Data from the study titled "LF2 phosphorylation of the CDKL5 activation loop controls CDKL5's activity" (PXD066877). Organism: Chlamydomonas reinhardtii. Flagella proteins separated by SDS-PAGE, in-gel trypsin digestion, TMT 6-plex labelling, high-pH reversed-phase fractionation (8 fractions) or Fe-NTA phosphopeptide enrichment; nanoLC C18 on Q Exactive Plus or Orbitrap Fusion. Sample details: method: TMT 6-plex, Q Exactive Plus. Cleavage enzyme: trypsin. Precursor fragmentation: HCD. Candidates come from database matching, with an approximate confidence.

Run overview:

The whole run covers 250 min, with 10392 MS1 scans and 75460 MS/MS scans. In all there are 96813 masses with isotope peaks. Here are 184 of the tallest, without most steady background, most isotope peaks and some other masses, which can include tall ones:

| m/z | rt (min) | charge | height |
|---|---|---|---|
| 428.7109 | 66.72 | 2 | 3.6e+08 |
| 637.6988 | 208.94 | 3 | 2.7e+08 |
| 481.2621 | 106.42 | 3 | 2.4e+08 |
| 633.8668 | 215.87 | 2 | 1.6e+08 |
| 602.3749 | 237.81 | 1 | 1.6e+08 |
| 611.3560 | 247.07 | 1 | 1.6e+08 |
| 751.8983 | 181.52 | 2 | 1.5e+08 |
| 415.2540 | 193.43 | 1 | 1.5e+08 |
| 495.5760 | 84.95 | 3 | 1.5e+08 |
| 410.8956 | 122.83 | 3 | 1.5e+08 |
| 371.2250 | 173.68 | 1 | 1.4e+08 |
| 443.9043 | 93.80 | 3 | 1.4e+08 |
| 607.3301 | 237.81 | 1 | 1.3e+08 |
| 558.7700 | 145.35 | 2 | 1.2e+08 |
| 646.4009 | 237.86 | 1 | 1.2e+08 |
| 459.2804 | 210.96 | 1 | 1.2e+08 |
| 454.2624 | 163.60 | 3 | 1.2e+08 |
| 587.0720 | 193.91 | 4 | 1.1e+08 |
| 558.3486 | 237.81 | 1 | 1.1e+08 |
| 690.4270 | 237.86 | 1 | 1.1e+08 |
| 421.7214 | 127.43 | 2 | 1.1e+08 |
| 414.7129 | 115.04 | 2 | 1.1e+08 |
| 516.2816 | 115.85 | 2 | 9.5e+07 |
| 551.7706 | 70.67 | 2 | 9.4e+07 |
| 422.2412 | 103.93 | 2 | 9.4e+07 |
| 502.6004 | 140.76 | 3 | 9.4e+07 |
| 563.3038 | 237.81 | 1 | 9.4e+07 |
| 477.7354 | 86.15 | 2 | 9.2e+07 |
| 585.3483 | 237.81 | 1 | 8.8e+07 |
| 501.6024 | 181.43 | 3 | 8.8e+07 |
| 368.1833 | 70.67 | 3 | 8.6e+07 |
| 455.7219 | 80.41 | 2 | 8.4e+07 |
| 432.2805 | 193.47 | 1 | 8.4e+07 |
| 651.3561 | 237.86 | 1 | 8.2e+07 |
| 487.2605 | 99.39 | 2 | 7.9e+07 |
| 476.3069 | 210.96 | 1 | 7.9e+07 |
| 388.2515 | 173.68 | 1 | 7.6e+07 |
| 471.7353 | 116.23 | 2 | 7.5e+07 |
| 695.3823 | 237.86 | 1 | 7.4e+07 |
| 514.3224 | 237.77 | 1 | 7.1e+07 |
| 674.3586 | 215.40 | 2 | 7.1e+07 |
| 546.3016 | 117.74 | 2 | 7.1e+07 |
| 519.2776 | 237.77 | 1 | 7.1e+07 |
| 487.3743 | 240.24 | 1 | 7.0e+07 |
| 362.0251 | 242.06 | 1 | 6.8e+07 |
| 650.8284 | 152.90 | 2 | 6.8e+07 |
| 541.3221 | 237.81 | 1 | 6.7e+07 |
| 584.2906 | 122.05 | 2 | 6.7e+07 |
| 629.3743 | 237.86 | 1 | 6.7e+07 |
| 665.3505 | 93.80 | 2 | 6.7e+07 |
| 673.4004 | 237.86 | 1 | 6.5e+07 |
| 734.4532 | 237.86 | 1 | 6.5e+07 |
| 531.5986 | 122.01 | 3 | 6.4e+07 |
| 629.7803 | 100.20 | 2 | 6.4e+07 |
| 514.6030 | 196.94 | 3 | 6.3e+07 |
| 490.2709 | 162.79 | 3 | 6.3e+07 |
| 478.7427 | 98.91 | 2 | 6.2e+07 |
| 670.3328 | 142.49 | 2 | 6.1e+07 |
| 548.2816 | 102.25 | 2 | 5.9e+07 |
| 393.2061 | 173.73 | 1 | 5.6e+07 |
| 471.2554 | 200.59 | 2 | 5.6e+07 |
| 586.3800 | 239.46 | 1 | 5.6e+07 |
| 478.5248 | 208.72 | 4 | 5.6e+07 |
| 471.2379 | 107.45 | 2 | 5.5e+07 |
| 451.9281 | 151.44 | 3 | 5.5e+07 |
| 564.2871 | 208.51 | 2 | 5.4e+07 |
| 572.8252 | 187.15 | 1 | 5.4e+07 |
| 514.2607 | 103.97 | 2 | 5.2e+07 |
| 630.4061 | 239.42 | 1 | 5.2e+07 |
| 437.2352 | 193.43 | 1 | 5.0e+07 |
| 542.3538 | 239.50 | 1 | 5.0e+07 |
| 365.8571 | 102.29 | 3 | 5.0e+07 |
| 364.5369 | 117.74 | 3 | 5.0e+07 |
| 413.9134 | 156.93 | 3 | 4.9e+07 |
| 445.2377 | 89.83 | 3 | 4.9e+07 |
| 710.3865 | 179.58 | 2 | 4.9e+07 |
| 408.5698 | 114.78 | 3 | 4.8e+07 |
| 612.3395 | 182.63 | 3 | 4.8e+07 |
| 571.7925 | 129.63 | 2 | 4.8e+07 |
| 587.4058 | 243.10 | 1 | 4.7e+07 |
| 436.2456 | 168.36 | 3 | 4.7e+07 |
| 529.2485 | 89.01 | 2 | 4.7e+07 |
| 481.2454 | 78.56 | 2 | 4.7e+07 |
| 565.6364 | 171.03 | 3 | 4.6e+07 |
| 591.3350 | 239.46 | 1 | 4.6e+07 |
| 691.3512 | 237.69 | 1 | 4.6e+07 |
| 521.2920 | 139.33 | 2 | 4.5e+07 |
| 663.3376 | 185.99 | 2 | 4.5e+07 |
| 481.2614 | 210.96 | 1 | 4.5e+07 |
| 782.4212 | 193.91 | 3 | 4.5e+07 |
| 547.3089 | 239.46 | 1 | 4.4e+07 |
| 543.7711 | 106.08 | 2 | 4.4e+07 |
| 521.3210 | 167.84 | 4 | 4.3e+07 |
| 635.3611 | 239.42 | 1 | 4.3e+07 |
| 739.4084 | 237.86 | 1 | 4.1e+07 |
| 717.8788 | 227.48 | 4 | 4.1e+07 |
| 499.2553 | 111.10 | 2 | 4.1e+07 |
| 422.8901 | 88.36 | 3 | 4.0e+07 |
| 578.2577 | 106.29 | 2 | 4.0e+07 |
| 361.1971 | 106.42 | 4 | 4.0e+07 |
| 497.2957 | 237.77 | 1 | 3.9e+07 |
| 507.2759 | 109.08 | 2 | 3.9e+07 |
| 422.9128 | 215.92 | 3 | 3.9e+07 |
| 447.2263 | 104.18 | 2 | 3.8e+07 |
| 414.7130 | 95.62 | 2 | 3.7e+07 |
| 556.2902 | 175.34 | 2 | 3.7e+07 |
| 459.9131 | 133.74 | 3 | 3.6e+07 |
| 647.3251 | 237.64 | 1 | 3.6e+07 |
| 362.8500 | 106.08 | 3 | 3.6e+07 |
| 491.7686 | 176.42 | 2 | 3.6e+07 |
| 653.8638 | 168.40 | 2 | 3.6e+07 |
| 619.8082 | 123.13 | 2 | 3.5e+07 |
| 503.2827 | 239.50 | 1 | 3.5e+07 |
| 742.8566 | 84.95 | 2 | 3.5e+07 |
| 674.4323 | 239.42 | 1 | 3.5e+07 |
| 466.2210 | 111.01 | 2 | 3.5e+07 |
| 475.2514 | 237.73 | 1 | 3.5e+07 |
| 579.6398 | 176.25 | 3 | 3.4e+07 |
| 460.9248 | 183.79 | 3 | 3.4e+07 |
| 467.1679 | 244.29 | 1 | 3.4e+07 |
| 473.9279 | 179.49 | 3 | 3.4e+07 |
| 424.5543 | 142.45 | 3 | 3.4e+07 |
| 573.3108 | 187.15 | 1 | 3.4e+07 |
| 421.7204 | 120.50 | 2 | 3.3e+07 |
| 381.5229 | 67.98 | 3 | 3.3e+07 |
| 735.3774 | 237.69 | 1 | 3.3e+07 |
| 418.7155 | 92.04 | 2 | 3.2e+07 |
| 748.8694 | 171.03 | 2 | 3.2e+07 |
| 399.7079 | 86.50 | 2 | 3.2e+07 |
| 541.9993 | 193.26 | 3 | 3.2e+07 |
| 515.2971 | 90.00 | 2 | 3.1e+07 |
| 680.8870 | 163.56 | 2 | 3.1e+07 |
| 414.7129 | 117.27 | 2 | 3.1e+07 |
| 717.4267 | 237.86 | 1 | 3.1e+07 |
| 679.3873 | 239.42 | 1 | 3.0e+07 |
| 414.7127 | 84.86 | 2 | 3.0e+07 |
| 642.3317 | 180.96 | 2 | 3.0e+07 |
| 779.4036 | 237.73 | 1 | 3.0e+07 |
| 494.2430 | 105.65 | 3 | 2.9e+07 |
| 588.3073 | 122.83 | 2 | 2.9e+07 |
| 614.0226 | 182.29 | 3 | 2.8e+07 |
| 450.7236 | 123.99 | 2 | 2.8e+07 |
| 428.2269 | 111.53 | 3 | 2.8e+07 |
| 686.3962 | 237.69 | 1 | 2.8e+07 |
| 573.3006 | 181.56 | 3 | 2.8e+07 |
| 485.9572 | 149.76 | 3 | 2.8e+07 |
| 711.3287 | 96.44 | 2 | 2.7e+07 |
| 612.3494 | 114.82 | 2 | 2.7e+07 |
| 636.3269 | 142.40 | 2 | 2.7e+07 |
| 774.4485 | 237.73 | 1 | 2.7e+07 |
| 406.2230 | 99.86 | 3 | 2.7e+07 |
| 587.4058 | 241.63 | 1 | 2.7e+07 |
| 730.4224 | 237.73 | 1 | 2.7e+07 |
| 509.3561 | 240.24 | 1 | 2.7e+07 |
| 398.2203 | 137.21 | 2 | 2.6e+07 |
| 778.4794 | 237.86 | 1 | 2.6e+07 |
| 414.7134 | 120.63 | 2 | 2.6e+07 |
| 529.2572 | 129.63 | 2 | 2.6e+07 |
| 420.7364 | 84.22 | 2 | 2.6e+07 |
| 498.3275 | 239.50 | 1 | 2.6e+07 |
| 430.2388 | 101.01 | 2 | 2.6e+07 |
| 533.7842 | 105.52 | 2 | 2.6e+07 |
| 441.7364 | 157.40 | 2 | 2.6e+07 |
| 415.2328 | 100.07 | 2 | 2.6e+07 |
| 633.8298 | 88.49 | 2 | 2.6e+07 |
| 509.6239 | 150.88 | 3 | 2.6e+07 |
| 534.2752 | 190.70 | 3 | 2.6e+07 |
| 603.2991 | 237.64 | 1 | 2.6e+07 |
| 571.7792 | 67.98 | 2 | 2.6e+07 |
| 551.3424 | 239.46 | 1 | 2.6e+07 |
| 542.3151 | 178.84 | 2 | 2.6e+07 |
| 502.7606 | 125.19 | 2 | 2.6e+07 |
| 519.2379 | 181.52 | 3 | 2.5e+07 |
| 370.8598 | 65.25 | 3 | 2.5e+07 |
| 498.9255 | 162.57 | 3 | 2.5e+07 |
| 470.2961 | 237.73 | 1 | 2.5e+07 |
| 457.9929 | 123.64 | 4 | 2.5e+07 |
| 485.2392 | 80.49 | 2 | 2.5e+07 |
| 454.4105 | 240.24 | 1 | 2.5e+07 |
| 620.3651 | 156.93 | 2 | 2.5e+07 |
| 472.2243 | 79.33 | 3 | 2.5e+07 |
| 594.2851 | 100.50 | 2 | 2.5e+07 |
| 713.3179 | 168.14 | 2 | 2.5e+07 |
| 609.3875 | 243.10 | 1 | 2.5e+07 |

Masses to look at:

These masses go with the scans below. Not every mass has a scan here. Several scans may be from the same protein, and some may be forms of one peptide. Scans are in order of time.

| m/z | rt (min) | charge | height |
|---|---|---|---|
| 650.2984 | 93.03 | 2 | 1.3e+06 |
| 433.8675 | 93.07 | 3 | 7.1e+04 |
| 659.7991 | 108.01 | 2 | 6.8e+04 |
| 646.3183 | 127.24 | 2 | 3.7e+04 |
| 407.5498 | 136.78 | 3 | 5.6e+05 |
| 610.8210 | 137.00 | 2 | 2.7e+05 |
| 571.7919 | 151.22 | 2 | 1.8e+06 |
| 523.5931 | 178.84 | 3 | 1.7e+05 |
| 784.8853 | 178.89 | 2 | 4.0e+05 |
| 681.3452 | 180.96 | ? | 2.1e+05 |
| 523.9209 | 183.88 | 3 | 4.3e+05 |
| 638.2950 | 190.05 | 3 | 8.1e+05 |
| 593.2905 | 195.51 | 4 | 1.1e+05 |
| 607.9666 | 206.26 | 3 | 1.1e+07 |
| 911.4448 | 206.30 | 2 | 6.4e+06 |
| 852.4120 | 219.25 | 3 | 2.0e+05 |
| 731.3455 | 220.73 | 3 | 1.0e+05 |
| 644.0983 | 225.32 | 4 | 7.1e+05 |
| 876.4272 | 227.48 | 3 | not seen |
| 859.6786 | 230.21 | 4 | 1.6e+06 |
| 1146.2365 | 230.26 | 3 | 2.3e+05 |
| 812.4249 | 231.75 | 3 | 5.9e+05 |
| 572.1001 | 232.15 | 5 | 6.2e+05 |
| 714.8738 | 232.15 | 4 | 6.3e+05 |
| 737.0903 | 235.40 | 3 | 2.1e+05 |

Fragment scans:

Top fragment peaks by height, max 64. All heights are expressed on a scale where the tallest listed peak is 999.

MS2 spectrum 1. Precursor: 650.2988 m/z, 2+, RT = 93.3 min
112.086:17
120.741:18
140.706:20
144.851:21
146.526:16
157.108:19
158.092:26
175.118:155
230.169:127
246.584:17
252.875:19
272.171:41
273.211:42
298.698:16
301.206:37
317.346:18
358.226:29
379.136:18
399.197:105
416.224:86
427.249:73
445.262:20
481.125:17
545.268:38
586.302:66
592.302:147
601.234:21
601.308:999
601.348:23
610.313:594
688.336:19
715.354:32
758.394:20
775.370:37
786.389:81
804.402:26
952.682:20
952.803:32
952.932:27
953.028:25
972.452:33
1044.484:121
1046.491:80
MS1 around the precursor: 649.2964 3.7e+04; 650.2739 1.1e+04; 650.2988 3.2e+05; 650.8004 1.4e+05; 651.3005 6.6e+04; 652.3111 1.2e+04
Proposed sequence: (tmt)-AGS(ph)SSGGAPGSR - probable / (tmt)-AGSS(ph)SGGAPGSR - outside chance
The doubt is over which residue is modified.
Source protein: Uncharacterized protein (CHLRE_02g085000v5, A0A2K3E0U1)
Assigned peaks (best match): 601.308 y7, 175.118 y1, 230.169 cleaved tag, 399.197 y4-NH3, 416.224 y4, 786.389 b8-H3PO4, 427.249 b3-H3PO4, 273.211 a1, 301.206 b1, 775.370 y9, 715.354 b7-H3PO4, 358.226 b2, 158.092 y1-NH3, 688.336 y8, 157.108 y1-H2O, 112.086 immonium R-NH3

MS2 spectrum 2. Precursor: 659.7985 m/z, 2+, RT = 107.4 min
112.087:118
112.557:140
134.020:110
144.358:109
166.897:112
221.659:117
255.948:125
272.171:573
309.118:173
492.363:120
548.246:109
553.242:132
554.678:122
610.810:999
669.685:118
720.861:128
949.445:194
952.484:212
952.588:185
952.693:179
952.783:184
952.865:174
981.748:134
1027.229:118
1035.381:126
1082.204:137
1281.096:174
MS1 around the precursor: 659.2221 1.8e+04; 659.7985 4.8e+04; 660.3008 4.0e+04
Proposed sequence: no confident match

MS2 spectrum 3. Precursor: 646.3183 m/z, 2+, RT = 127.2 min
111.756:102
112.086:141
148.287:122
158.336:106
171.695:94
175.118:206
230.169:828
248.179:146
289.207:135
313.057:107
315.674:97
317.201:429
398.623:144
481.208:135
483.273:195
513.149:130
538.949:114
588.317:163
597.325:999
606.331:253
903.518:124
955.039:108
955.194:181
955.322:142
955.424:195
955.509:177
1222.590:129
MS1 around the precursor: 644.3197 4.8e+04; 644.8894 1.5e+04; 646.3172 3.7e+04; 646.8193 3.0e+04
Proposed sequence: unknown

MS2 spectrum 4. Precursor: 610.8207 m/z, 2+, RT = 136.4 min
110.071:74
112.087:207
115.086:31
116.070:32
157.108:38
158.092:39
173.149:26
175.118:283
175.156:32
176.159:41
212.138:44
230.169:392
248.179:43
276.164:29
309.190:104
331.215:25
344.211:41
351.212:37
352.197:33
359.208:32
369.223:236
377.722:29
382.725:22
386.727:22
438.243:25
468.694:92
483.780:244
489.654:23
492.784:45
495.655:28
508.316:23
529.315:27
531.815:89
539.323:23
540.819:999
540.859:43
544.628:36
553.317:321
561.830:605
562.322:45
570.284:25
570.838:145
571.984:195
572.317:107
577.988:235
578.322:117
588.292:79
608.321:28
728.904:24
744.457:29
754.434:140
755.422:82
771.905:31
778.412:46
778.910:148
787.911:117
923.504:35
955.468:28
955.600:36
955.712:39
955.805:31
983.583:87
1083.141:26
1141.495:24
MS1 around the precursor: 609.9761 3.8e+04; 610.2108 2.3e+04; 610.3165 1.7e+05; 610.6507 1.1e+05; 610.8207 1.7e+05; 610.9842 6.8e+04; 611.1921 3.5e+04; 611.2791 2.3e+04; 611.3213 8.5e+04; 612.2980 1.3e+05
Proposed sequence: (tmt)-EGLRS(ph)PPR - secure
Source protein: Cyclic nucleotide-binding domain-containing protein (CHLRE_07g343400v5, A0A2K3DKS7)
Assigned peaks: 561.830 precursor-H3PO4²⁺, 230.169 cleaved tag, 175.118 y1, 369.223 y3, 112.087 immonium R-NH3, 754.434 b5-H3PO4, 158.092 y1-NH3, 157.108 y1-H2O, 351.212 y3-H2O, 352.197 y3-NH3, 359.208 b1, 377.722 b5-H3PO4²⁺, 529.315 b3, 438.243 y4-H3PO4, 331.215 a1, 382.725 y7-H3PO4²⁺

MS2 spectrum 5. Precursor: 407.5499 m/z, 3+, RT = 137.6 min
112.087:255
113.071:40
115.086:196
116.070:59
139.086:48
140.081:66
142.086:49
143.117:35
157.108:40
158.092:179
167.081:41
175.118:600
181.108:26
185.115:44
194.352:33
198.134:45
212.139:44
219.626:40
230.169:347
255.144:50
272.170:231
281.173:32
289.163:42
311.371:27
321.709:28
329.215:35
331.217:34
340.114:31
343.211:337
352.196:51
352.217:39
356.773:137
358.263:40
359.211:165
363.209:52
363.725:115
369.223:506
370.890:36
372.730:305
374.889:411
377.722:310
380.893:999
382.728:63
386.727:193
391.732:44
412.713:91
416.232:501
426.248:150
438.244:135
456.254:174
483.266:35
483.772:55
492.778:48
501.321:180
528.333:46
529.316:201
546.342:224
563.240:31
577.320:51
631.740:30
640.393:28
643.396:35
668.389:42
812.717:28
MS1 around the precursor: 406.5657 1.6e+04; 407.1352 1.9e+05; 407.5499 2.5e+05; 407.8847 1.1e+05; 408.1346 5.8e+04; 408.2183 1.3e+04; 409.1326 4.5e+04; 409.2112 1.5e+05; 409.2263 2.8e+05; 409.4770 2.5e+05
The same neutral mass as scan 4, in a different charge state. Recurring here: that scan's b1, b3, y1 and y3.
Proposed sequence: (tmt)-EGLRS(ph)PPR - secure
Source protein: Cyclic nucleotide-binding domain-containing protein (CHLRE_07g343400v5, A0A2K3DKS7)
Assigned peaks: 175.118 y1, 369.223 y3, 416.232 b2, 374.889 precursor-H3PO4³⁺, 230.169 cleaved tag, 343.211 b4²⁺, 377.722 b5-H3PO4²⁺, 112.087 immonium R-NH3, 272.170 y2, 529.316 b3, 501.321 a3, 158.092 y1-NH3, 359.211 b1, 426.248 b6-H3PO4²⁺, 438.244 y4-H3PO4, 382.728 y7-H3PO4²⁺, 352.196 y3-NH3, 255.144 y2-NH3, 185.115 y3²⁺, 668.389 b4-NH3, 157.108 y1-H2O, 219.626 y4-H3PO4²⁺, 331.217 a1

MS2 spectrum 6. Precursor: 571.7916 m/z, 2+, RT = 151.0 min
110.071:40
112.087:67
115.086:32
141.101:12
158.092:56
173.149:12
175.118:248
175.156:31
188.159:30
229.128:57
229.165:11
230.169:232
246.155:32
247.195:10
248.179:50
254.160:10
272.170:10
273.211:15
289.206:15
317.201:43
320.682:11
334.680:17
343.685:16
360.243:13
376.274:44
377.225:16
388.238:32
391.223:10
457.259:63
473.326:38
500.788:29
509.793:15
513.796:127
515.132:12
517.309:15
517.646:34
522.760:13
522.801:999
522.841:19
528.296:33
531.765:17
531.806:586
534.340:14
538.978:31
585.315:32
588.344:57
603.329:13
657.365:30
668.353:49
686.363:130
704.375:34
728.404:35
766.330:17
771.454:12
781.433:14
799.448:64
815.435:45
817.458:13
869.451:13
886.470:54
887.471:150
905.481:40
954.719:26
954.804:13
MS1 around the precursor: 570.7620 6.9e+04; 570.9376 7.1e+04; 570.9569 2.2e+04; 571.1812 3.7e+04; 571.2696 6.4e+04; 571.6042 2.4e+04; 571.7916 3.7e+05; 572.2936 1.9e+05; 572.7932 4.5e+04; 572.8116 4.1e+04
Proposed sequence: (tmt)-SAS(ph)AGTLAR - secure
Source protein: FAM194 C-terminal domain-containing protein (CHLRE_07g322550v5, A0A2K3DJ50)
Assigned peaks: 522.801 precursor-H3PO4²⁺, 175.118 y1, 230.169 cleaved tag, 686.363 b6-H3PO4, 112.087 immonium R-NH3, 799.448 b7-H3PO4, 457.259 b3-H3PO4, 229.128 y2-NH3, 588.344 y6, 158.092 y1-NH3, 317.201 b1, 728.404 y8-H3PO4, 528.296 b4-H3PO4, 246.155 y2, 388.238 b2, 585.315 b5-H3PO4, 657.365 y7-H3PO4, 766.330 b6-H2O, 289.206 a1, 517.309 y5, 360.243 a2

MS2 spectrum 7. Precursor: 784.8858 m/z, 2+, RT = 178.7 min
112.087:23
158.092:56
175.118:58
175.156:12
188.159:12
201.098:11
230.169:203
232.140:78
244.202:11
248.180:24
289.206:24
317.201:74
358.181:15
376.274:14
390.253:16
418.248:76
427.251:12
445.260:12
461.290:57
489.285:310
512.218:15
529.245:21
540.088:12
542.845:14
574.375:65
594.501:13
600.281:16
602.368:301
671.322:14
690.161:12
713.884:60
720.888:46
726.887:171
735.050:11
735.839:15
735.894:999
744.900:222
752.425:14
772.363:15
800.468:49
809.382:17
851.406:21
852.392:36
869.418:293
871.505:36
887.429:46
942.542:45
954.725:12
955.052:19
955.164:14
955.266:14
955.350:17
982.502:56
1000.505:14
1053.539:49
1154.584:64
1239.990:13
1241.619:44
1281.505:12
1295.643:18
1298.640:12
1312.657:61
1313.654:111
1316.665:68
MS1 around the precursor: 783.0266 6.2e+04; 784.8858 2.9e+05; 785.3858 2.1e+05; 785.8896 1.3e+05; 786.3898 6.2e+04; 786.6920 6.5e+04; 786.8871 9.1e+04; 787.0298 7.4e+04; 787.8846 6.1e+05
Proposed sequence: (tmt)-STALPTAAGNGS(ph)GR - secure
Source protein: PhoD-like phosphatase domain-containing protein (CHLRE_01g044900v5, A0A2K3E7N6)
Assigned peaks: 735.894 precursor-H3PO4²⁺, 489.285 b3, 602.368 b4, 869.418 y10-H3PO4, 230.169 cleaved tag, 232.140 y2, 418.248 b2, 317.201 b1, 574.375 a4, 1154.584 y13-H3PO4, 175.118 y1, 461.290 a3, 982.502 y11-H3PO4, 158.092 y1-NH3, 1053.539 y12-H3PO4, 800.468 b6, 942.542 b8, 871.505 b7, 289.206 a1, 112.087 immonium R-NH3, 529.245 y6-H3PO4, 600.281 y7-H3PO4, 390.253 a2, 772.363 y9-H3PO4, 358.181 y4-H3PO4, 671.322 y8-H3PO4

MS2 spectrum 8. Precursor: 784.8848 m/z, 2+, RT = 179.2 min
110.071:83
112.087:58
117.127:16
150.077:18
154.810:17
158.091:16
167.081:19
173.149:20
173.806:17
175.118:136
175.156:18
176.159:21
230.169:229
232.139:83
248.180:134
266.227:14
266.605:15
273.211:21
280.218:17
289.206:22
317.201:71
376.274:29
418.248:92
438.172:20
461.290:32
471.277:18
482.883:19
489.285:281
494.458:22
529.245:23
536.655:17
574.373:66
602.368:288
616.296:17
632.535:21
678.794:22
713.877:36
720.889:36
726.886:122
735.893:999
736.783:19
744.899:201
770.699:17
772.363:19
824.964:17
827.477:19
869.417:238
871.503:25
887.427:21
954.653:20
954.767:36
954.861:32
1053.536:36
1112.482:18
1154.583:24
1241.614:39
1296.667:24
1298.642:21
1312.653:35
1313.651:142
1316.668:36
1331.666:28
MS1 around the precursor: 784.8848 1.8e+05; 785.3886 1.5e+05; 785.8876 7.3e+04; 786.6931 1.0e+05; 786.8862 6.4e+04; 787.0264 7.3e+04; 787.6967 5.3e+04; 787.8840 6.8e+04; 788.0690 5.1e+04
The same precursor as scan 7. Shared peaks include scan 7's b1, b2, b3, b4, b7, y1 and y2.
Proposed sequence: (tmt)-STALPTAAGNGS(ph)GR - secure
Source protein: PhoD-like phosphatase domain-containing protein (CHLRE_01g044900v5, A0A2K3E7N6)
Assigned peaks: 735.893 precursor-H3PO4²⁺, 602.368 b4, 489.285 b3, 869.417 y10-H3PO4, 230.169 cleaved tag, 175.118 y1, 418.248 b2, 232.139 y2, 317.201 b1, 574.373 a4, 112.087 immonium R-NH3, 1053.536 y12-H3PO4, 461.290 a3, 871.503 b7, 1296.667 b13-H3PO4, 1154.583 y13-H3PO4, 529.245 y6-H3PO4, 289.206 a1, 772.363 y9-H3PO4, 471.277 b3-H2O, 158.091 y1-NH3

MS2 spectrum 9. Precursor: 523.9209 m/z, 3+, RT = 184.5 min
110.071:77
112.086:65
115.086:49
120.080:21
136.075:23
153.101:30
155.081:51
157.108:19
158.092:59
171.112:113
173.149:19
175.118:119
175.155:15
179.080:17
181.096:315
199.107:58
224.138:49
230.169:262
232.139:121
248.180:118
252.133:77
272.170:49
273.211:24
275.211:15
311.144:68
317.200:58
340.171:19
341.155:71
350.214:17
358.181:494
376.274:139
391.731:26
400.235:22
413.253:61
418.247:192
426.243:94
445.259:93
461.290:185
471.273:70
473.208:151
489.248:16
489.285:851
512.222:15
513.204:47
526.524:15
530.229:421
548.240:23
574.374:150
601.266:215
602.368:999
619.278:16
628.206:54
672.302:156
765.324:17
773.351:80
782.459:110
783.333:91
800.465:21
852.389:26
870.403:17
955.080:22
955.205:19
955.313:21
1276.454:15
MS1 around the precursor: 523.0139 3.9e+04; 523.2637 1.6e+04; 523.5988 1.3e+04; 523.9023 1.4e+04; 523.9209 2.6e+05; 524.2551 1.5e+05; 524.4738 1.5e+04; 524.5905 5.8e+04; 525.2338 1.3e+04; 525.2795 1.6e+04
Compared with scan 7, this peptide measures about 0.98 Da heavier. Recurring here: scan 7's b1, b2, b3, b4, b6, y1 and y2.
Proposed sequence: (tmt)-STALPTAAGN(deam)GS(ph)GR - favoured
Source protein: PhoD-like phosphatase domain-containing protein (CHLRE_01g044900v5, A0A2K3E7N6), if the peptide is right
Assigned peaks: 602.368 b4, 489.285 b3, 358.181 y4-H3PO4, 530.229 y6-H3PO4, 181.096 int(PT-H2O), 230.169 cleaved tag, 601.266 y7-H3PO4, 418.247 b2, 461.290 a3, 672.302 y8-H3PO4, 473.208 y5-H3PO4, 574.374 a4, 232.139 y2, 175.118 y1, 171.112 int(PT-CO), 782.459 b6-H2O, 773.351 y9-H3PO4, 471.273 b3-H2O, 112.086 immonium R-NH3, 158.092 y1-NH3, 317.200 b1, 199.107 int(PT), 628.206 y6, 400.235 b2-H2O, 800.465 b6, 157.108 y1-H2O, 870.403 y10-H3PO4

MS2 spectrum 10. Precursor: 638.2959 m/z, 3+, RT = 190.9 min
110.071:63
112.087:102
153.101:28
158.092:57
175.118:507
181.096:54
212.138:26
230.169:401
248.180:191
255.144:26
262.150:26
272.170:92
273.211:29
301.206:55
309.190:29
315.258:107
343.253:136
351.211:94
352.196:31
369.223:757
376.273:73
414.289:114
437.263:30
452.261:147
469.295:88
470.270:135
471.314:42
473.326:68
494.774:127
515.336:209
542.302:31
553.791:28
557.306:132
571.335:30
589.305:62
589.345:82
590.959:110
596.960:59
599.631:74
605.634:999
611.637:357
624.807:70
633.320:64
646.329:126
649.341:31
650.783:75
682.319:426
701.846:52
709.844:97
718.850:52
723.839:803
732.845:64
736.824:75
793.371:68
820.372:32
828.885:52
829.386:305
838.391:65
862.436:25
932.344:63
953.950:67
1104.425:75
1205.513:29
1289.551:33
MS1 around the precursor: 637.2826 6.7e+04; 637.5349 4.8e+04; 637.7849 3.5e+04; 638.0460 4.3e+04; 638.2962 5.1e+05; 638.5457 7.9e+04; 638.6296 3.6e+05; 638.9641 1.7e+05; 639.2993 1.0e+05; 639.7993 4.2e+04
Proposed sequence: (tmt)-LAAGAGGT(ph)EDGGGGGGGVSR selected as M+1 - outside chance
Source protein: UDENN domain-containing protein (CHLRE_14g633500v5, A0A2K3CYX7), if the peptide is right
Assigned peaks: 175.118 y1, 230.169 cleaved tag, 343.253 b1, 646.329 y8, 414.289 b2, 315.258 a1, 112.087 immonium R-NH3, 589.305 y7, 158.092 y1-NH3, 262.150 y2

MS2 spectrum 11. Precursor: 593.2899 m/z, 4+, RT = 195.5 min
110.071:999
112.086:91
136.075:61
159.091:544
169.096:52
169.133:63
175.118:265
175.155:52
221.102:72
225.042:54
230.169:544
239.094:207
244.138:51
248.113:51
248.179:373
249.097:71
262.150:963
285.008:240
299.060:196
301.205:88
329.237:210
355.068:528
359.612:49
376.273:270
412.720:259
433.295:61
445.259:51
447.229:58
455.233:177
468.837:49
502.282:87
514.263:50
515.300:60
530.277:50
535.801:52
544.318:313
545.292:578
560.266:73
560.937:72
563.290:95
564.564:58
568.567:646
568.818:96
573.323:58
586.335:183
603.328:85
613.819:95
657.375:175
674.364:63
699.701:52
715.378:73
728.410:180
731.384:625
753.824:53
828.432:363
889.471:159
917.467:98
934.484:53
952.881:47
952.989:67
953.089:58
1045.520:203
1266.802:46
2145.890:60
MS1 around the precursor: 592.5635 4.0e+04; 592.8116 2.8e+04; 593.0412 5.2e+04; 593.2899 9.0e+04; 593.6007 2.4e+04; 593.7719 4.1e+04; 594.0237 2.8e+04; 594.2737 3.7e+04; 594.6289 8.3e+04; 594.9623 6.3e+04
Proposed sequence: (tmt)-AGSGTAGWQHPVS(ph)PPRPDSR selected as M+1 - secure
Source protein: Uncharacterized protein (CHLRE_05g239600v5, A0A2K3DT41)
Assigned peaks: 110.071 immonium H, 262.150 y2, 731.384 b7, 545.292 y10-H3PO4²⁺, 230.169 cleaved tag, 159.091 immonium W, 175.118 y1, 412.720 y7²⁺, 1045.520 b9, 889.471 a8, 917.467 b8, 563.290 int(PPRPD), 613.819 y11-H3PO4²⁺, 112.086 immonium R-NH3, 301.205 b1, 502.282 b4, 603.328 b5, 674.364 b6, 447.229 y8-H3PO4²⁺, 244.138 y2-H2O, 445.259 b3

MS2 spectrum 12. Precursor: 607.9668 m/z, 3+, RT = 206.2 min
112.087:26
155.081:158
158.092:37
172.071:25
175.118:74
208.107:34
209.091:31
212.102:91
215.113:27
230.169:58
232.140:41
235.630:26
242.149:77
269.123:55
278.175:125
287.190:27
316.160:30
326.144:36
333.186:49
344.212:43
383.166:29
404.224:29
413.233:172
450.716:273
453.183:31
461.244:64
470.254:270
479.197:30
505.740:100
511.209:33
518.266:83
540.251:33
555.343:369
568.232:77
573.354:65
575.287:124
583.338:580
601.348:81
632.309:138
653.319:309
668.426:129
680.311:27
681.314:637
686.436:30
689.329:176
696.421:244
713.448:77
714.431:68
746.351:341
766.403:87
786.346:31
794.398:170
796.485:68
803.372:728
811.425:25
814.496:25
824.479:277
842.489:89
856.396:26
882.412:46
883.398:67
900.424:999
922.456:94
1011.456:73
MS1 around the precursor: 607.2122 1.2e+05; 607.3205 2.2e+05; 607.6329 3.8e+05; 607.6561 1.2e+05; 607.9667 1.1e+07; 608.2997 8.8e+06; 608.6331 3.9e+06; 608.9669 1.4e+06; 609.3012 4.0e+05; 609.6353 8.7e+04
Proposed sequence: (tmt)-GGS(ph)GLLQPGGGGGGGATGR - secure
Source protein: Uncharacterized protein (CHLRE_08g372350v5, A8JEU9)
Assigned peaks: 900.424 y12, 803.372 y11, 681.314 b5, 583.338 b5-H3PO4, 746.351 y10, 653.319 a5, 824.479 b7-H3PO4, 450.716 y12²⁺, 470.254 b4-H3PO4, 696.421 b6-H3PO4, 689.329 y9, 413.233 b3-H3PO4, 794.398 b6, 155.081 int(PG), 632.309 y8, 575.287 y7, 505.740 y13-H2O²⁺, 922.456 b7, 212.102 int(PGG), 766.403 a6, 518.266 y6, 242.149 int(LQ), 568.232 b4, 175.118 y1, 1011.456 y13-NH3, 883.398 y12-NH3, 461.244 y5, 230.169 cleaved tag, 269.123 int(PGGG), 333.186 y3, 882.412 y12-H2O, 344.212 b2, 232.140 y2, 158.092 y1-NH3, 326.144 int(PGGGG), 511.209 b3, 786.346 y11-NH3, 316.160 y3-NH3, 383.166 int(PGGGGG), 404.224 y4, 215.113 y2-NH3, 287.190 b1, 112.087 immonium R-NH3, 172.071 int(GGG)

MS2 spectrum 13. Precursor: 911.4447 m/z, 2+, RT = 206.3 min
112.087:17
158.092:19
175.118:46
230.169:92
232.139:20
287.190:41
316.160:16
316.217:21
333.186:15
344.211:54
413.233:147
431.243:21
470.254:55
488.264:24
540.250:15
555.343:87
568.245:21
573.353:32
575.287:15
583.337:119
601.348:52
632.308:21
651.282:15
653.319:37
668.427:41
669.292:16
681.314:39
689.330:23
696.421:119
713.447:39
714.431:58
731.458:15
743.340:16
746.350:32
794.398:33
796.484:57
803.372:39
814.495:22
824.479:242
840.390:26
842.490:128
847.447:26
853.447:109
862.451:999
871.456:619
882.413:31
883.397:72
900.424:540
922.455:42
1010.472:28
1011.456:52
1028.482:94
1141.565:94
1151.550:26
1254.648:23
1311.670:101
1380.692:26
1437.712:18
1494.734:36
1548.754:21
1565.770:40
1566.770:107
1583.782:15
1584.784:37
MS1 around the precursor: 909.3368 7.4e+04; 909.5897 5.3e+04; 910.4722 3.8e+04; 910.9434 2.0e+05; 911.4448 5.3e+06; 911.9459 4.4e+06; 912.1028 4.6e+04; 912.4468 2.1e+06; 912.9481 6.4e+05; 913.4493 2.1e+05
Same neutral mass as scan 12, in a different charge state and at about the same time. Shared peaks include scan 12's y2, y3, y7, y8, y9, y10, y11 and y12.
Proposed sequence: (tmt)-GGS(ph)GLLQPGGGGGGGATGR - secure
Source protein: Uncharacterized protein (CHLRE_08g372350v5, A8JEU9)
Assigned peaks: 862.451 precursor-H3PO4²⁺, 900.424 y12, 824.479 b7-H3PO4, 413.233 b3-H3PO4, 583.337 b5-H3PO4, 696.421 b6-H3PO4, 1311.670 y16, 1141.565 y14, 1028.482 y13, 230.169 cleaved tag, 883.397 y12-NH3, 470.254 b4-H3PO4, 344.211 b2, 1011.456 y13-NH3, 175.118 y1, 922.455 b7, 287.190 b1, 803.372 y11, 681.314 b5, 653.319 a5, 794.398 b6, 746.350 y10, 882.413 y12-H2O, 1010.472 y13-H2O, 1380.692 y17-H3PO4, 1254.648 y15, 689.330 y9, 632.308 y8, 316.217 a2, 232.139 y2, 158.092 y1-NH3, 1437.712 y18-H3PO4, 112.087 immonium R-NH3, 316.160 y3-NH3, 333.186 y3, 575.287 y7

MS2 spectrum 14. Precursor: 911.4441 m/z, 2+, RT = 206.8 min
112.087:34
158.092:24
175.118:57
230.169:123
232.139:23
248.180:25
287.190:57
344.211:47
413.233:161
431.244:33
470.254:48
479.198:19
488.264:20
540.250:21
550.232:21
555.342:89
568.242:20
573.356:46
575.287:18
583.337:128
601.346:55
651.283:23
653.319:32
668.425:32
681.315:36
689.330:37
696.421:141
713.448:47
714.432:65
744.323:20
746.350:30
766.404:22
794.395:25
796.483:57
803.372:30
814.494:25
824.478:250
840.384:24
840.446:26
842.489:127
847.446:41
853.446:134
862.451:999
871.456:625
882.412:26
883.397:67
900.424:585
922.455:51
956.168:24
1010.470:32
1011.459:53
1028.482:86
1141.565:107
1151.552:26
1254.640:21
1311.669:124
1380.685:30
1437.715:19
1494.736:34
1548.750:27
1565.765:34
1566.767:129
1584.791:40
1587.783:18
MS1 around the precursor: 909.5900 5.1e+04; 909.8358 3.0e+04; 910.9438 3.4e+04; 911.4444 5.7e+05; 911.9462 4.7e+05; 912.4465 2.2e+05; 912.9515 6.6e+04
Same precursor as scan 13. Shared peaks include scan 13's y9, y10, y11, y12, y13, y14, y15 and y16.
Proposed sequence: (tmt)-GGS(ph)GLLQPGGGGGGGATGR - secure
Source protein: Uncharacterized protein (CHLRE_08g372350v5, A8JEU9)
Assigned peaks: 862.451 precursor-H3PO4²⁺, 900.424 y12, 824.478 b7-H3PO4, 413.233 b3-H3PO4, 696.421 b6-H3PO4, 583.337 b5-H3PO4, 1311.669 y16, 230.169 cleaved tag, 1141.565 y14, 1028.482 y13, 883.397 y12-NH3, 175.118 y1, 287.190 b1, 1011.459 y13-NH3, 922.455 b7, 470.254 b4-H3PO4, 344.211 b2, 689.330 y9, 681.315 b5, 112.087 immonium R-NH3, 653.319 a5, 1010.470 y13-H2O, 803.372 y11, 1380.685 y17-H3PO4, 746.350 y10, 882.412 y12-H2O, 794.395 b6, 158.092 y1-NH3, 232.139 y2, 766.404 a6, 1254.640 y15, 1437.715 y18-H3PO4, 575.287 y7

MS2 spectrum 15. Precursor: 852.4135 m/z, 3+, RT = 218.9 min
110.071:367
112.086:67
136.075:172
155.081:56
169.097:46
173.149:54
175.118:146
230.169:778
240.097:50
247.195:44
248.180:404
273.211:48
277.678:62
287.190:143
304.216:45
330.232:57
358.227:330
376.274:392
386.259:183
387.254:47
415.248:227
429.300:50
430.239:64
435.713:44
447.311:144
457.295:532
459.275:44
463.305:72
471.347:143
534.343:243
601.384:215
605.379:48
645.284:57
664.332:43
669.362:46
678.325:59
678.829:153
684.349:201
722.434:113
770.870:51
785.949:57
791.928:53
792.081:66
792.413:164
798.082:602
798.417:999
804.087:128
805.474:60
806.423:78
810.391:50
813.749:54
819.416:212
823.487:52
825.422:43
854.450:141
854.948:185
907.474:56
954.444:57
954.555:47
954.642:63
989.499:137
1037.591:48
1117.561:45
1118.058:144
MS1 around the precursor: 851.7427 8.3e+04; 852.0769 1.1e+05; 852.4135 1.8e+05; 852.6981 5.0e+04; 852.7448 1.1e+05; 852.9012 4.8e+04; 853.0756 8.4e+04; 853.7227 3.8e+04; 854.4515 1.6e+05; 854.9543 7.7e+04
Proposed sequence: (tmt)-QVPPATYDGTNITHS(ph)AVATM(ox)R - favoured
Source protein: Uncharacterized protein (CHLRE_08g372350v5, A8JEU9), if the peptide is right
Assigned peaks: 230.169 cleaved tag, 457.295 b2, 110.071 immonium H, 358.227 b1, 136.075 immonium Y, 678.829 y13-H3PO4²⁺, 175.118 y1, 722.434 b5, 112.086 immonium R-NH3, 430.239 y4-CH4SO, 805.474 b6-H2O, 330.232 a1, 645.284 int(PPATYD), 823.487 b6, 429.300 a2, 435.713 y8-H3PO4²⁺

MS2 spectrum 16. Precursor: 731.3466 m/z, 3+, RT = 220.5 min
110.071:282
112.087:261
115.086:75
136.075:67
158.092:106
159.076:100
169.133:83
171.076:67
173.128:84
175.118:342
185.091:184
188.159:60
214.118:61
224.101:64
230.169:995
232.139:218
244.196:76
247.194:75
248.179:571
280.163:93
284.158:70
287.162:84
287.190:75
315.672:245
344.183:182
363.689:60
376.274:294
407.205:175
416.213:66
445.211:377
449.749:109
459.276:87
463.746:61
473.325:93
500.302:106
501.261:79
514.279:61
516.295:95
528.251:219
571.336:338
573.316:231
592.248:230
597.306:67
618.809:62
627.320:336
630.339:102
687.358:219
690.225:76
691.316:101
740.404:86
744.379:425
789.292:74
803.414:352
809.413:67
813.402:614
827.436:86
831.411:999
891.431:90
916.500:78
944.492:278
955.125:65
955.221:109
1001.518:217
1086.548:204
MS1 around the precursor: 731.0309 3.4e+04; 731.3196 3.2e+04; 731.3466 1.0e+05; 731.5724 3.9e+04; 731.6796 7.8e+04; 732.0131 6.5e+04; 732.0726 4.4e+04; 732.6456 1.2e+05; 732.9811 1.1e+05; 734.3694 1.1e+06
Proposed sequence: (tmt)-GTAGGGGGSLGTTSLVM(ox)GSS(ph)GR - favoured / (tmt)-GTAGGGGGSLGTTSLVM(ox)GS(ph)SGR - outside chance
The doubt is over which residue is modified.
Source protein: FAM194 C-terminal domain-containing protein (CHLRE_07g322550v5, A0A2K3DJ50)
Assigned peaks (best match): 831.411 b9, 230.169 cleaved tag, 813.402 b9-H2O, 744.379 b8, 445.211 y5-H3PO4, 803.414 a9, 175.118 y1, 944.492 b10, 112.087 immonium R-NH3, 573.316 b5, 592.248 y6-H3PO4, 687.358 b7, 232.139 y2, 1001.518 b11, 158.092 y1-NH3, 630.339 b6, 691.316 y7-H3PO4, 159.076 int(GT), 516.295 b4, 891.431 y9-H3PO4, 459.276 b3, 916.500 a10, 690.225 y6, 287.190 b1, 789.292 y7

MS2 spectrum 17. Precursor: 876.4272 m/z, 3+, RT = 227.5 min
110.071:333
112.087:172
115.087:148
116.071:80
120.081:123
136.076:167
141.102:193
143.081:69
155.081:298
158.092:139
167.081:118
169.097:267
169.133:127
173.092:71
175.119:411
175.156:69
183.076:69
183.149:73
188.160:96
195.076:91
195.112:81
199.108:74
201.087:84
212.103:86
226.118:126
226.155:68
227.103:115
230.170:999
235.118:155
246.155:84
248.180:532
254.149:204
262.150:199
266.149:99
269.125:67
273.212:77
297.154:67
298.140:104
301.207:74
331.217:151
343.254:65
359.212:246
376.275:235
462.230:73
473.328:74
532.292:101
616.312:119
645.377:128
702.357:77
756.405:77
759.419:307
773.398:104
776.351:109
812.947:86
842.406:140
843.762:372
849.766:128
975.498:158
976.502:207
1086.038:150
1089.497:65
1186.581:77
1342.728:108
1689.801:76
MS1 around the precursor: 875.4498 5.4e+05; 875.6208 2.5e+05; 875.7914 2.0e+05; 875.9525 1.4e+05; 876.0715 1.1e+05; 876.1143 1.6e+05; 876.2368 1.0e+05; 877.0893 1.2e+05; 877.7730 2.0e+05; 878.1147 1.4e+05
Proposed sequence: (tmt)-EPVERPIGS(ph)YTALEGQEAESR - uncertain / (tmt)-EPVERPIGSYT(ph)ALEGQEAESR - uncertain
The doubt is over which residue is modified.
Source protein: Uncharacterized protein (CHLRE_08g372350v5, A8JEU9)
Assigned peaks (best match): 230.170 cleaved tag, 175.119 y1, 843.762 precursor-H3PO4³⁺, 359.212 b1, 262.150 y2, 112.087 immonium R-NH3, 136.076 immonium Y, 331.217 a1, 1086.038 y20-H3PO4²⁺, 158.092 y1-NH3, 776.351 y7, 812.947 b13-H3PO4²⁺, 756.405 b12-H3PO4²⁺, 1689.801 y16-H3PO4, 462.230 y4

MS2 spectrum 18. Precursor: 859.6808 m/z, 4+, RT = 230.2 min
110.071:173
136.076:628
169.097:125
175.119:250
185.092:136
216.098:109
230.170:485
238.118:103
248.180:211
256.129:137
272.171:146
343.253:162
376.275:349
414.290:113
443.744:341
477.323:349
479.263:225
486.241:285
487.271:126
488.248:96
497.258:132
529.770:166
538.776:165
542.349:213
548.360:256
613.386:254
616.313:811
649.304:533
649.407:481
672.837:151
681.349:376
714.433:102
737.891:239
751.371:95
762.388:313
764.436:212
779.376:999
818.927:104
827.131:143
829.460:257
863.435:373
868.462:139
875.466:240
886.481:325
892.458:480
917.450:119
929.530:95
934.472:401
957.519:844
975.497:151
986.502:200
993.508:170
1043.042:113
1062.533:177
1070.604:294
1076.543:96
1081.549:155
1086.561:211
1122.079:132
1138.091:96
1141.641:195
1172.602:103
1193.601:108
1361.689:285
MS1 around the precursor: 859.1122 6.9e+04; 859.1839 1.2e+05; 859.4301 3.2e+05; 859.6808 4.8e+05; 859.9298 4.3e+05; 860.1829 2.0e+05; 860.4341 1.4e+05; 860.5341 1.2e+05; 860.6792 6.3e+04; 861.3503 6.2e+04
Proposed sequence: (tmt)-EQEYLTTASLTNS(ph)RPSTALQATLYSHSR selected as M+1 - outside chance / (tmt)-EQEYLTTASLT(ph)NSRPSTALQATLYSHSR selected as M+1 - outside chance / (tmt)-EQEYLTTASLTNSRPST(ph)ALQATLYSHSR selected as M+1 - outside chance / (tmt)-EQEYLTTASLTNSRPS(ph)TALQATLYSHSR selected as M+1 - outside chance
The doubt is over which residue is modified.
Source protein: Uncharacterized protein (CHLRE_12g509100v5, A8IKF1)
Assigned peaks (best match): 779.376 b4, 616.313 b3, 136.076 immonium Y, 649.304 y5, 230.170 cleaved tag, 892.458 b5, 934.472 y8, 863.435 y7, 762.388 y6, 486.241 y4, 175.119 y1, 1086.561 y20-H3PO4²⁺, 986.502 y18-H3PO4²⁺, 1062.533 y9, 110.071 immonium H, 993.508 b6, 1081.549 b18-H3PO4²⁺, 975.497 b6-H2O, 185.092 int(PS), 1122.079 y21-H3PO4²⁺, 487.271 b2, 917.450 y8-NH3, 1043.042 y19-H3PO4²⁺, 216.098 int(TN), 1172.602 y22-H3PO4²⁺, 1076.543 b7-H2O, 1138.091 b19-H3PO4²⁺

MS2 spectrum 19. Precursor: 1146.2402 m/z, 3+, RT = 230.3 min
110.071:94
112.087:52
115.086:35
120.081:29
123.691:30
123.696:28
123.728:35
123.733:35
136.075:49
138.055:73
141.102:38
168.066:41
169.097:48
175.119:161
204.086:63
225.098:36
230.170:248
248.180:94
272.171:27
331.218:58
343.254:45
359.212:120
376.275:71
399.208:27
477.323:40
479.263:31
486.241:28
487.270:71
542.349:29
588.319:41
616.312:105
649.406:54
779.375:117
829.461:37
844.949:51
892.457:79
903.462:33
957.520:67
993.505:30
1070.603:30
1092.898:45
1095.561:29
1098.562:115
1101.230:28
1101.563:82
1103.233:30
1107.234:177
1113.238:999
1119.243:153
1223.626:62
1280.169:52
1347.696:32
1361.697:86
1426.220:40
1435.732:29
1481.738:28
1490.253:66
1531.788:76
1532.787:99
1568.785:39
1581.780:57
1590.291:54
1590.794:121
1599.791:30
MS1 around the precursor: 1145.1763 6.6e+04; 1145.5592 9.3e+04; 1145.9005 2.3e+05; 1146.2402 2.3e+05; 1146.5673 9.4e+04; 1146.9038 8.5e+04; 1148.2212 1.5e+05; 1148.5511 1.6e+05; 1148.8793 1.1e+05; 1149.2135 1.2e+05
Proposed sequence: (tmt)-EQEYLTT(ph)ASLTNSRPSTALQATLYSHSR selected as M+2 - uncertain / (tmt)-EQEYLTTAS(ph)LTNSRPSTALQATLYSHSR selected as M+2 - outside chance / (tmt)-EQEYLTTASLTNS(ph)RPSTALQATLYSHSR selected as M+2 - outside chance / (tmt)-EQEYLT(ph)TASLTNSRPSTALQATLYSHSR selected as M+2 - outside chance
The doubt is over which residue is modified.
Source protein: Uncharacterized protein (CHLRE_12g509100v5, A8IKF1)
Assigned peaks (best match): 230.170 cleaved tag, 175.119 y1, 359.212 b1, 779.375 b4, 616.312 b3, 1532.787 y14 isotope, 110.071 immonium H, 892.457 b5, 1531.788 y14, 487.270 b2, 331.218 a1, 1581.780 b27-H3PO4²⁺, 112.087 immonium R-NH3, 136.075 immonium Y, 903.462 b14-H3PO4²⁺, 1347.696 y12, 993.505 b6, 1095.561 y20²⁺, 486.241 y4, 399.208 y3

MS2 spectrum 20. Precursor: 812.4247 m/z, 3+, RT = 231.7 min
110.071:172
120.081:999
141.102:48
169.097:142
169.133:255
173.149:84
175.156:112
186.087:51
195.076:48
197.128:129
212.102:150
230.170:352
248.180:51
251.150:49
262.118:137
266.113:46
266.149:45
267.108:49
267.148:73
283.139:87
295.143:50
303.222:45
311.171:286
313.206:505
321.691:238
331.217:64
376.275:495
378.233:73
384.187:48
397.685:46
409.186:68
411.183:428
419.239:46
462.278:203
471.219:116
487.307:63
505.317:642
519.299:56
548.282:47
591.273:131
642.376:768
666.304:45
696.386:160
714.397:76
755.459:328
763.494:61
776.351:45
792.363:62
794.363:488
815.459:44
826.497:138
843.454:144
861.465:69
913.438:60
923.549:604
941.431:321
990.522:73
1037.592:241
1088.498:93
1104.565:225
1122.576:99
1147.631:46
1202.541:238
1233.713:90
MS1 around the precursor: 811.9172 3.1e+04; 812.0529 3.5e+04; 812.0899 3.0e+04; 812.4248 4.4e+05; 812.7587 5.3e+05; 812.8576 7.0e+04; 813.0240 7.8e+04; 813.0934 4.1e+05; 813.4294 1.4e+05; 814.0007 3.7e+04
Proposed sequence: (tmt)-T(ph)PTGQFFNPVNPALHEK(tmt) - secure
Source protein: Uncharacterized protein (CHLRE_08g372350v5, A8JEU9)
Assigned peaks: 120.081 immonium F, 642.376 y3, 505.317 y2, 923.549 y6, 376.275 y1, 794.363 b5, 411.183 b1, 230.170 cleaved tag, 755.459 y4, 941.431 b6, 311.171 int(NPV), 169.133 int(PV-CO), 1037.592 y7, 321.691 y3²⁺, 1202.541 b8, 1104.565 b8-H3PO4, 462.278 y6²⁺, 110.071 immonium H, 696.386 b5-H3PO4, 212.102 int(NP), 843.454 b6-H3PO4, 169.097 int(PA), 826.497 y5, 262.118 int(FN), 591.273 b3-H2O, 197.128 int(PV), 1088.498 b7, 1233.713 y9, 283.139 int(NPA), 990.522 b7-H3PO4, 267.148 int(FF-CO), 378.233 y4²⁺, 409.186 int(FFN), 487.307 y2-H2O, 913.438 a6, 519.299 y7²⁺, 186.087 int(GQ), 295.143 int(FF), 251.150 int(LH), 267.108 int(HE), 141.102 int(PA-CO), 384.187 int(PTGQ), 548.282 int(PALHE), 419.239 int(PALH), 776.351 b5-H2O, 666.304 b4

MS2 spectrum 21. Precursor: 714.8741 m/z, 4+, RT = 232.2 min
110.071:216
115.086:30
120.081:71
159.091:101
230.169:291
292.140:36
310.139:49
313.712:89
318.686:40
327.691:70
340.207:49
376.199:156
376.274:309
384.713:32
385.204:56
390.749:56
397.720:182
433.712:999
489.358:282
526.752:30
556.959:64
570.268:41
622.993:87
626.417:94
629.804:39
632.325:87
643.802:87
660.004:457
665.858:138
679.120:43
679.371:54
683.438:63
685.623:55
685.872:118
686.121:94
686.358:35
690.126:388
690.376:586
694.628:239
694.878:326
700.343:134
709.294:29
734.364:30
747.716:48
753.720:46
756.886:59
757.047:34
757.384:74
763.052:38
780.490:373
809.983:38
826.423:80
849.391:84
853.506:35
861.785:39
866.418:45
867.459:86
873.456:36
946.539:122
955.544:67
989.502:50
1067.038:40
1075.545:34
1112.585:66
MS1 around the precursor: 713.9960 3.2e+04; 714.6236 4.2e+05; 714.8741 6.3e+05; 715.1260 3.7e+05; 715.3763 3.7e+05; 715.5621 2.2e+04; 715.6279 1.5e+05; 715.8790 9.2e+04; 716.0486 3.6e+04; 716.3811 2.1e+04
Proposed sequence: (tmt)-SYRDDWSFLIRPET(ph)PGHLK(tmt) selected as M+1 - secure
Source protein: Uncharacterized protein (CHLRE_12g509100v5, A8IKF1)
Assigned peaks: 433.712 b5²⁺, 690.376 precursor-H3PO4⁴⁺ isotope, 690.126 precursor-H3PO4⁴⁺, 780.490 y5, 376.274 y1, 230.169 cleaved tag, 489.358 y2, 110.071 immonium H, 376.199 b4²⁺, 700.343 b9²⁺, 946.539 y14-H3PO4²⁺, 159.091 immonium W, 626.417 y3, 313.712 y3²⁺, 632.325 b13³⁺, 643.802 b8²⁺, 849.391 b5-NH3, 826.423 b11-NH3²⁺, 757.384 b10²⁺ isotope, 120.081 immonium F, 556.959 b11³⁺, 683.438 y4, 756.886 b10²⁺, 390.749 y5²⁺, 989.502 b14-H3PO4²⁺, 866.418 b5, 570.268 b7²⁺, 318.686 b3²⁺, 809.983 y12-H3PO4²⁺, 292.140 int(PGH), 853.506 y13-H3PO4²⁺, 526.752 b6²⁺, 734.364 b4-NH3

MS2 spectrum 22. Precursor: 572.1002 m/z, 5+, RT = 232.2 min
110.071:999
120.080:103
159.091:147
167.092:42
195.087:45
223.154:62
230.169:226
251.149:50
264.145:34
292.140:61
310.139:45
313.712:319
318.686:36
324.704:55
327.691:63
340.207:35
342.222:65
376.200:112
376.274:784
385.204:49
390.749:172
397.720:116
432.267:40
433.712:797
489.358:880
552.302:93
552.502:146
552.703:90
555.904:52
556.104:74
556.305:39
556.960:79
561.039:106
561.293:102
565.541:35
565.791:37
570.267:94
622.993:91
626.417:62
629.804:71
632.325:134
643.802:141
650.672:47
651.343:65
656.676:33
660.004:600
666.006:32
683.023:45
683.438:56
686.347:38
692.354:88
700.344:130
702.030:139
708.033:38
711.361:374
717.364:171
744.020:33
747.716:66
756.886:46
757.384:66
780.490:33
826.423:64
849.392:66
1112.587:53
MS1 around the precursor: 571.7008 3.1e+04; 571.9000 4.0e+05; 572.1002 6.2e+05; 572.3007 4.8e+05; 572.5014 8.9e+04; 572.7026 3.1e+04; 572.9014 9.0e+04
Proposed sequence: (tmt)-SYRDDWSFLIRPET(ph)PGHLK(tmt) selected as M+1 - secure
Source protein: Uncharacterized protein (CHLRE_12g509100v5, A8IKF1)
Assigned peaks: 110.071 immonium H, 489.358 y2, 433.712 b5²⁺, 376.274 y1, 313.712 y3²⁺, 230.169 cleaved tag, 390.749 y5²⁺, 159.091 immonium W, 552.502 precursor-H3PO4⁵⁺ isotope, 643.802 b8²⁺, 632.325 b13³⁺, 700.344 b9²⁺, 376.200 b4²⁺, 120.080 immonium F, 570.267 b7²⁺, 552.302 precursor-H3PO4⁵⁺, 552.703 precursor-H3PO4⁵⁺ 2nd isotope, 556.960 b11³⁺, 849.392 b5-NH3, 757.384 b10²⁺ isotope, 342.222 y4²⁺, 826.423 b11-NH3²⁺, 223.154 int(HL-CO), 626.417 y3, 292.140 int(PGH), 683.438 y4, 251.149 int(HL), 756.886 b10²⁺, 195.087 int(GH), 167.092 int(GH-CO), 432.267 y6-H3PO4²⁺, 318.686 b3²⁺, 744.020 b16³⁺, 780.490 y5

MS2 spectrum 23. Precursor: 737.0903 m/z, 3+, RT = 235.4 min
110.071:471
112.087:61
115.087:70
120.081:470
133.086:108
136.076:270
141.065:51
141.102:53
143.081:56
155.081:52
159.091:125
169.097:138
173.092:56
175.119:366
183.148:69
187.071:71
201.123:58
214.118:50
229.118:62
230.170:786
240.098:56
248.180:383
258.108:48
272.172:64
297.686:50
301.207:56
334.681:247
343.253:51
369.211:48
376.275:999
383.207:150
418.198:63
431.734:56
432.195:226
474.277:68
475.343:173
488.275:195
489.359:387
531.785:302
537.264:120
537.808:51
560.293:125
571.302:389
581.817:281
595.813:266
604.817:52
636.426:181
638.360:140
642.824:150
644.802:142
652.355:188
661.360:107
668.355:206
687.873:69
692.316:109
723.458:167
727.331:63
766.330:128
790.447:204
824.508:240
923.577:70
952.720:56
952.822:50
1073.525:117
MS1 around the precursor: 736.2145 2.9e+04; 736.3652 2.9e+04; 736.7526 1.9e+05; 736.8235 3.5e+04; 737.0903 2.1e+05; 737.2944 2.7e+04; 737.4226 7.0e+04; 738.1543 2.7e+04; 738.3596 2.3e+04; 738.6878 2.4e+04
Proposed sequence: (tmt)-SANS(ph)PPPLVLVTSFLK(tmt) selected as M+1 - probable
Source protein: Uncharacterized protein (CHLRE_05g239600v5, A0A2K3DT41)
Assigned peaks: 376.275 y1, 230.170 cleaved tag, 120.081 immonium F, 571.302 b4-H3PO4, 489.359 y2, 824.508 y5, 668.355 b5-H3PO4, 636.426 y3, 723.458 y4, 766.330 b5, 1073.525 b8, 923.577 y6

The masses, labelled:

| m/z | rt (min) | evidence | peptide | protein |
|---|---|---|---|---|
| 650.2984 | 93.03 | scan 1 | (tmt)-AGS(ph)SSGGAPGSR (site uncertain) | Uncharacterized protein (A0A2K3E0U1) |
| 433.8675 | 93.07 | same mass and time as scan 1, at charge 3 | (tmt)-AGS(ph)SSGGAPGSR (site uncertain) | Uncharacterized protein (A0A2K3E0U1) |
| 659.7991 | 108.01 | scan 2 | no label | - |
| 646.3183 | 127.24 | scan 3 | no label | - |
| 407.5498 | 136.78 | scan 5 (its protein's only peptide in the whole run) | (tmt)-EGLRS(ph)PPR | Cyclic nucleotide-binding domain-containing protein (A0A2K3DKS7) (rests on one peptide) |
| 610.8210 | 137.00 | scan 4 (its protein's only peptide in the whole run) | (tmt)-EGLRS(ph)PPR | Cyclic nucleotide-binding domain-containing protein (A0A2K3DKS7) (rests on one peptide) |
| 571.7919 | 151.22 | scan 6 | (tmt)-SAS(ph)AGTLAR | FAM194 C-terminal domain-containing protein (A0A2K3DJ50) |
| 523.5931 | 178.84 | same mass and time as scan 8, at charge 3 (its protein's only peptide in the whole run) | (tmt)-STALPTAAGNGS(ph)GR | PhoD-like phosphatase domain-containing protein (A0A2K3E7N6) (rests on one peptide) |
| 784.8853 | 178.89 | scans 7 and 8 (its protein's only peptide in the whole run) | (tmt)-STALPTAAGNGS(ph)GR | PhoD-like phosphatase domain-containing protein (A0A2K3E7N6) (rests on one peptide) |
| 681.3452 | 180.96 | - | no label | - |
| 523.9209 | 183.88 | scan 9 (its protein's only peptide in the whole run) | (tmt)-STALPTAAGN(deam)GS(ph)GR (uncertain) | PhoD-like phosphatase domain-containing protein (A0A2K3E7N6), if the peptide is right (rests on one peptide) |
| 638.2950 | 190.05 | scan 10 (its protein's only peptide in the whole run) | (tmt)-LAAGAGGT(ph)EDGGGGGGGVSR selected as M+1 (only a guess) | UDENN domain-containing protein (A0A2K3CYX7), if the peptide is right (rests on one peptide) |
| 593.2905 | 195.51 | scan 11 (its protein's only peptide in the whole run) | (tmt)-AGSGTAGWQHPVS(ph)PPRPDSR selected as M+1 | Uncharacterized protein (A0A2K3DT41) (rests on one peptide) |
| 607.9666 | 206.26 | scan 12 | (tmt)-GGS(ph)GLLQPGGGGGGGATGR | Uncharacterized protein (A8JEU9) |
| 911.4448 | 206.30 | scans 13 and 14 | (tmt)-GGS(ph)GLLQPGGGGGGGATGR | Uncharacterized protein (A8JEU9) |
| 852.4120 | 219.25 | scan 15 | (tmt)-QVPPATYDGTNITHS(ph)AVATM(ox)R (uncertain) | Uncharacterized protein (A8JEU9), if the peptide is right |
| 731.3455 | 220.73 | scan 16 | (tmt)-GTAGGGGGSLGTTSLVM(ox)GSS(ph)GR (site uncertain) | FAM194 C-terminal domain-containing protein (A0A2K3DJ50) |
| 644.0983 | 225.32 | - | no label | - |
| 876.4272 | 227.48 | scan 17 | (tmt)-EPVERPIGS(ph)YTALEGQEAESR (site uncertain) | Uncharacterized protein (A8JEU9) |
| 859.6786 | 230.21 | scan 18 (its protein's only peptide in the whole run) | (tmt)-EQEYLTTASLTNS(ph)RPSTALQATLYSHSR selected as M+1 (site uncertain) | Uncharacterized protein (A8IKF1) (rests on one peptide) |
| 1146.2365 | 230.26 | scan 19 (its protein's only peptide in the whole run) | (tmt)-EQEYLTT(ph)ASLTNSRPSTALQATLYSHSR selected as M+2 (site uncertain) | Uncharacterized protein (A8IKF1) (rests on one peptide) |
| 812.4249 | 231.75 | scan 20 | (tmt)-T(ph)PTGQFFNPVNPALHEK(tmt) | Uncharacterized protein (A8JEU9) |
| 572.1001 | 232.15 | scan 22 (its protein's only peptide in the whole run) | (tmt)-SYRDDWSFLIRPET(ph)PGHLK(tmt) selected as M+1 | Uncharacterized protein (A8IKF1) (rests on one peptide) |
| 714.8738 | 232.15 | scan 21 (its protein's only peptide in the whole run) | (tmt)-SYRDDWSFLIRPET(ph)PGHLK(tmt) selected as M+1 | Uncharacterized protein (A8IKF1) (rests on one peptide) |
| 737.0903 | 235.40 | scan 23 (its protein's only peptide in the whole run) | (tmt)-SANS(ph)PPPLVLVTSFLK(tmt) selected as M+1 | Uncharacterized protein (A0A2K3DT41) (rests on one peptide) |

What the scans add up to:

- Scans 6 and 16: 2 peptides of FAM194 C-terminal domain-containing protein (CHLRE_07g322550v5, A0A2K3DJ50). These scans cover residues 226-256 of its 449 residues.
- Scans 11 and 23: 2 peptides of Uncharacterized protein (CHLRE_05g239600v5, A0A2K3DT41). These scans cover residues 546-565 and 591-606 of its 608 residues.
- Scans 12, 13, 14, 17 and 20: 3 peptides of Uncharacterized protein (CHLRE_08g372350v5, A8JEU9). These scans cover residues 55-75, 86-102 and 124-142 of its 256 residues. Scan 15 may belong here too.
- Scans 18, 19, 21 and 22: 2 peptides of Uncharacterized protein (CHLRE_12g509100v5, A8IKF1). These scans cover residues 31-49 and 87-114 of its 159 residues.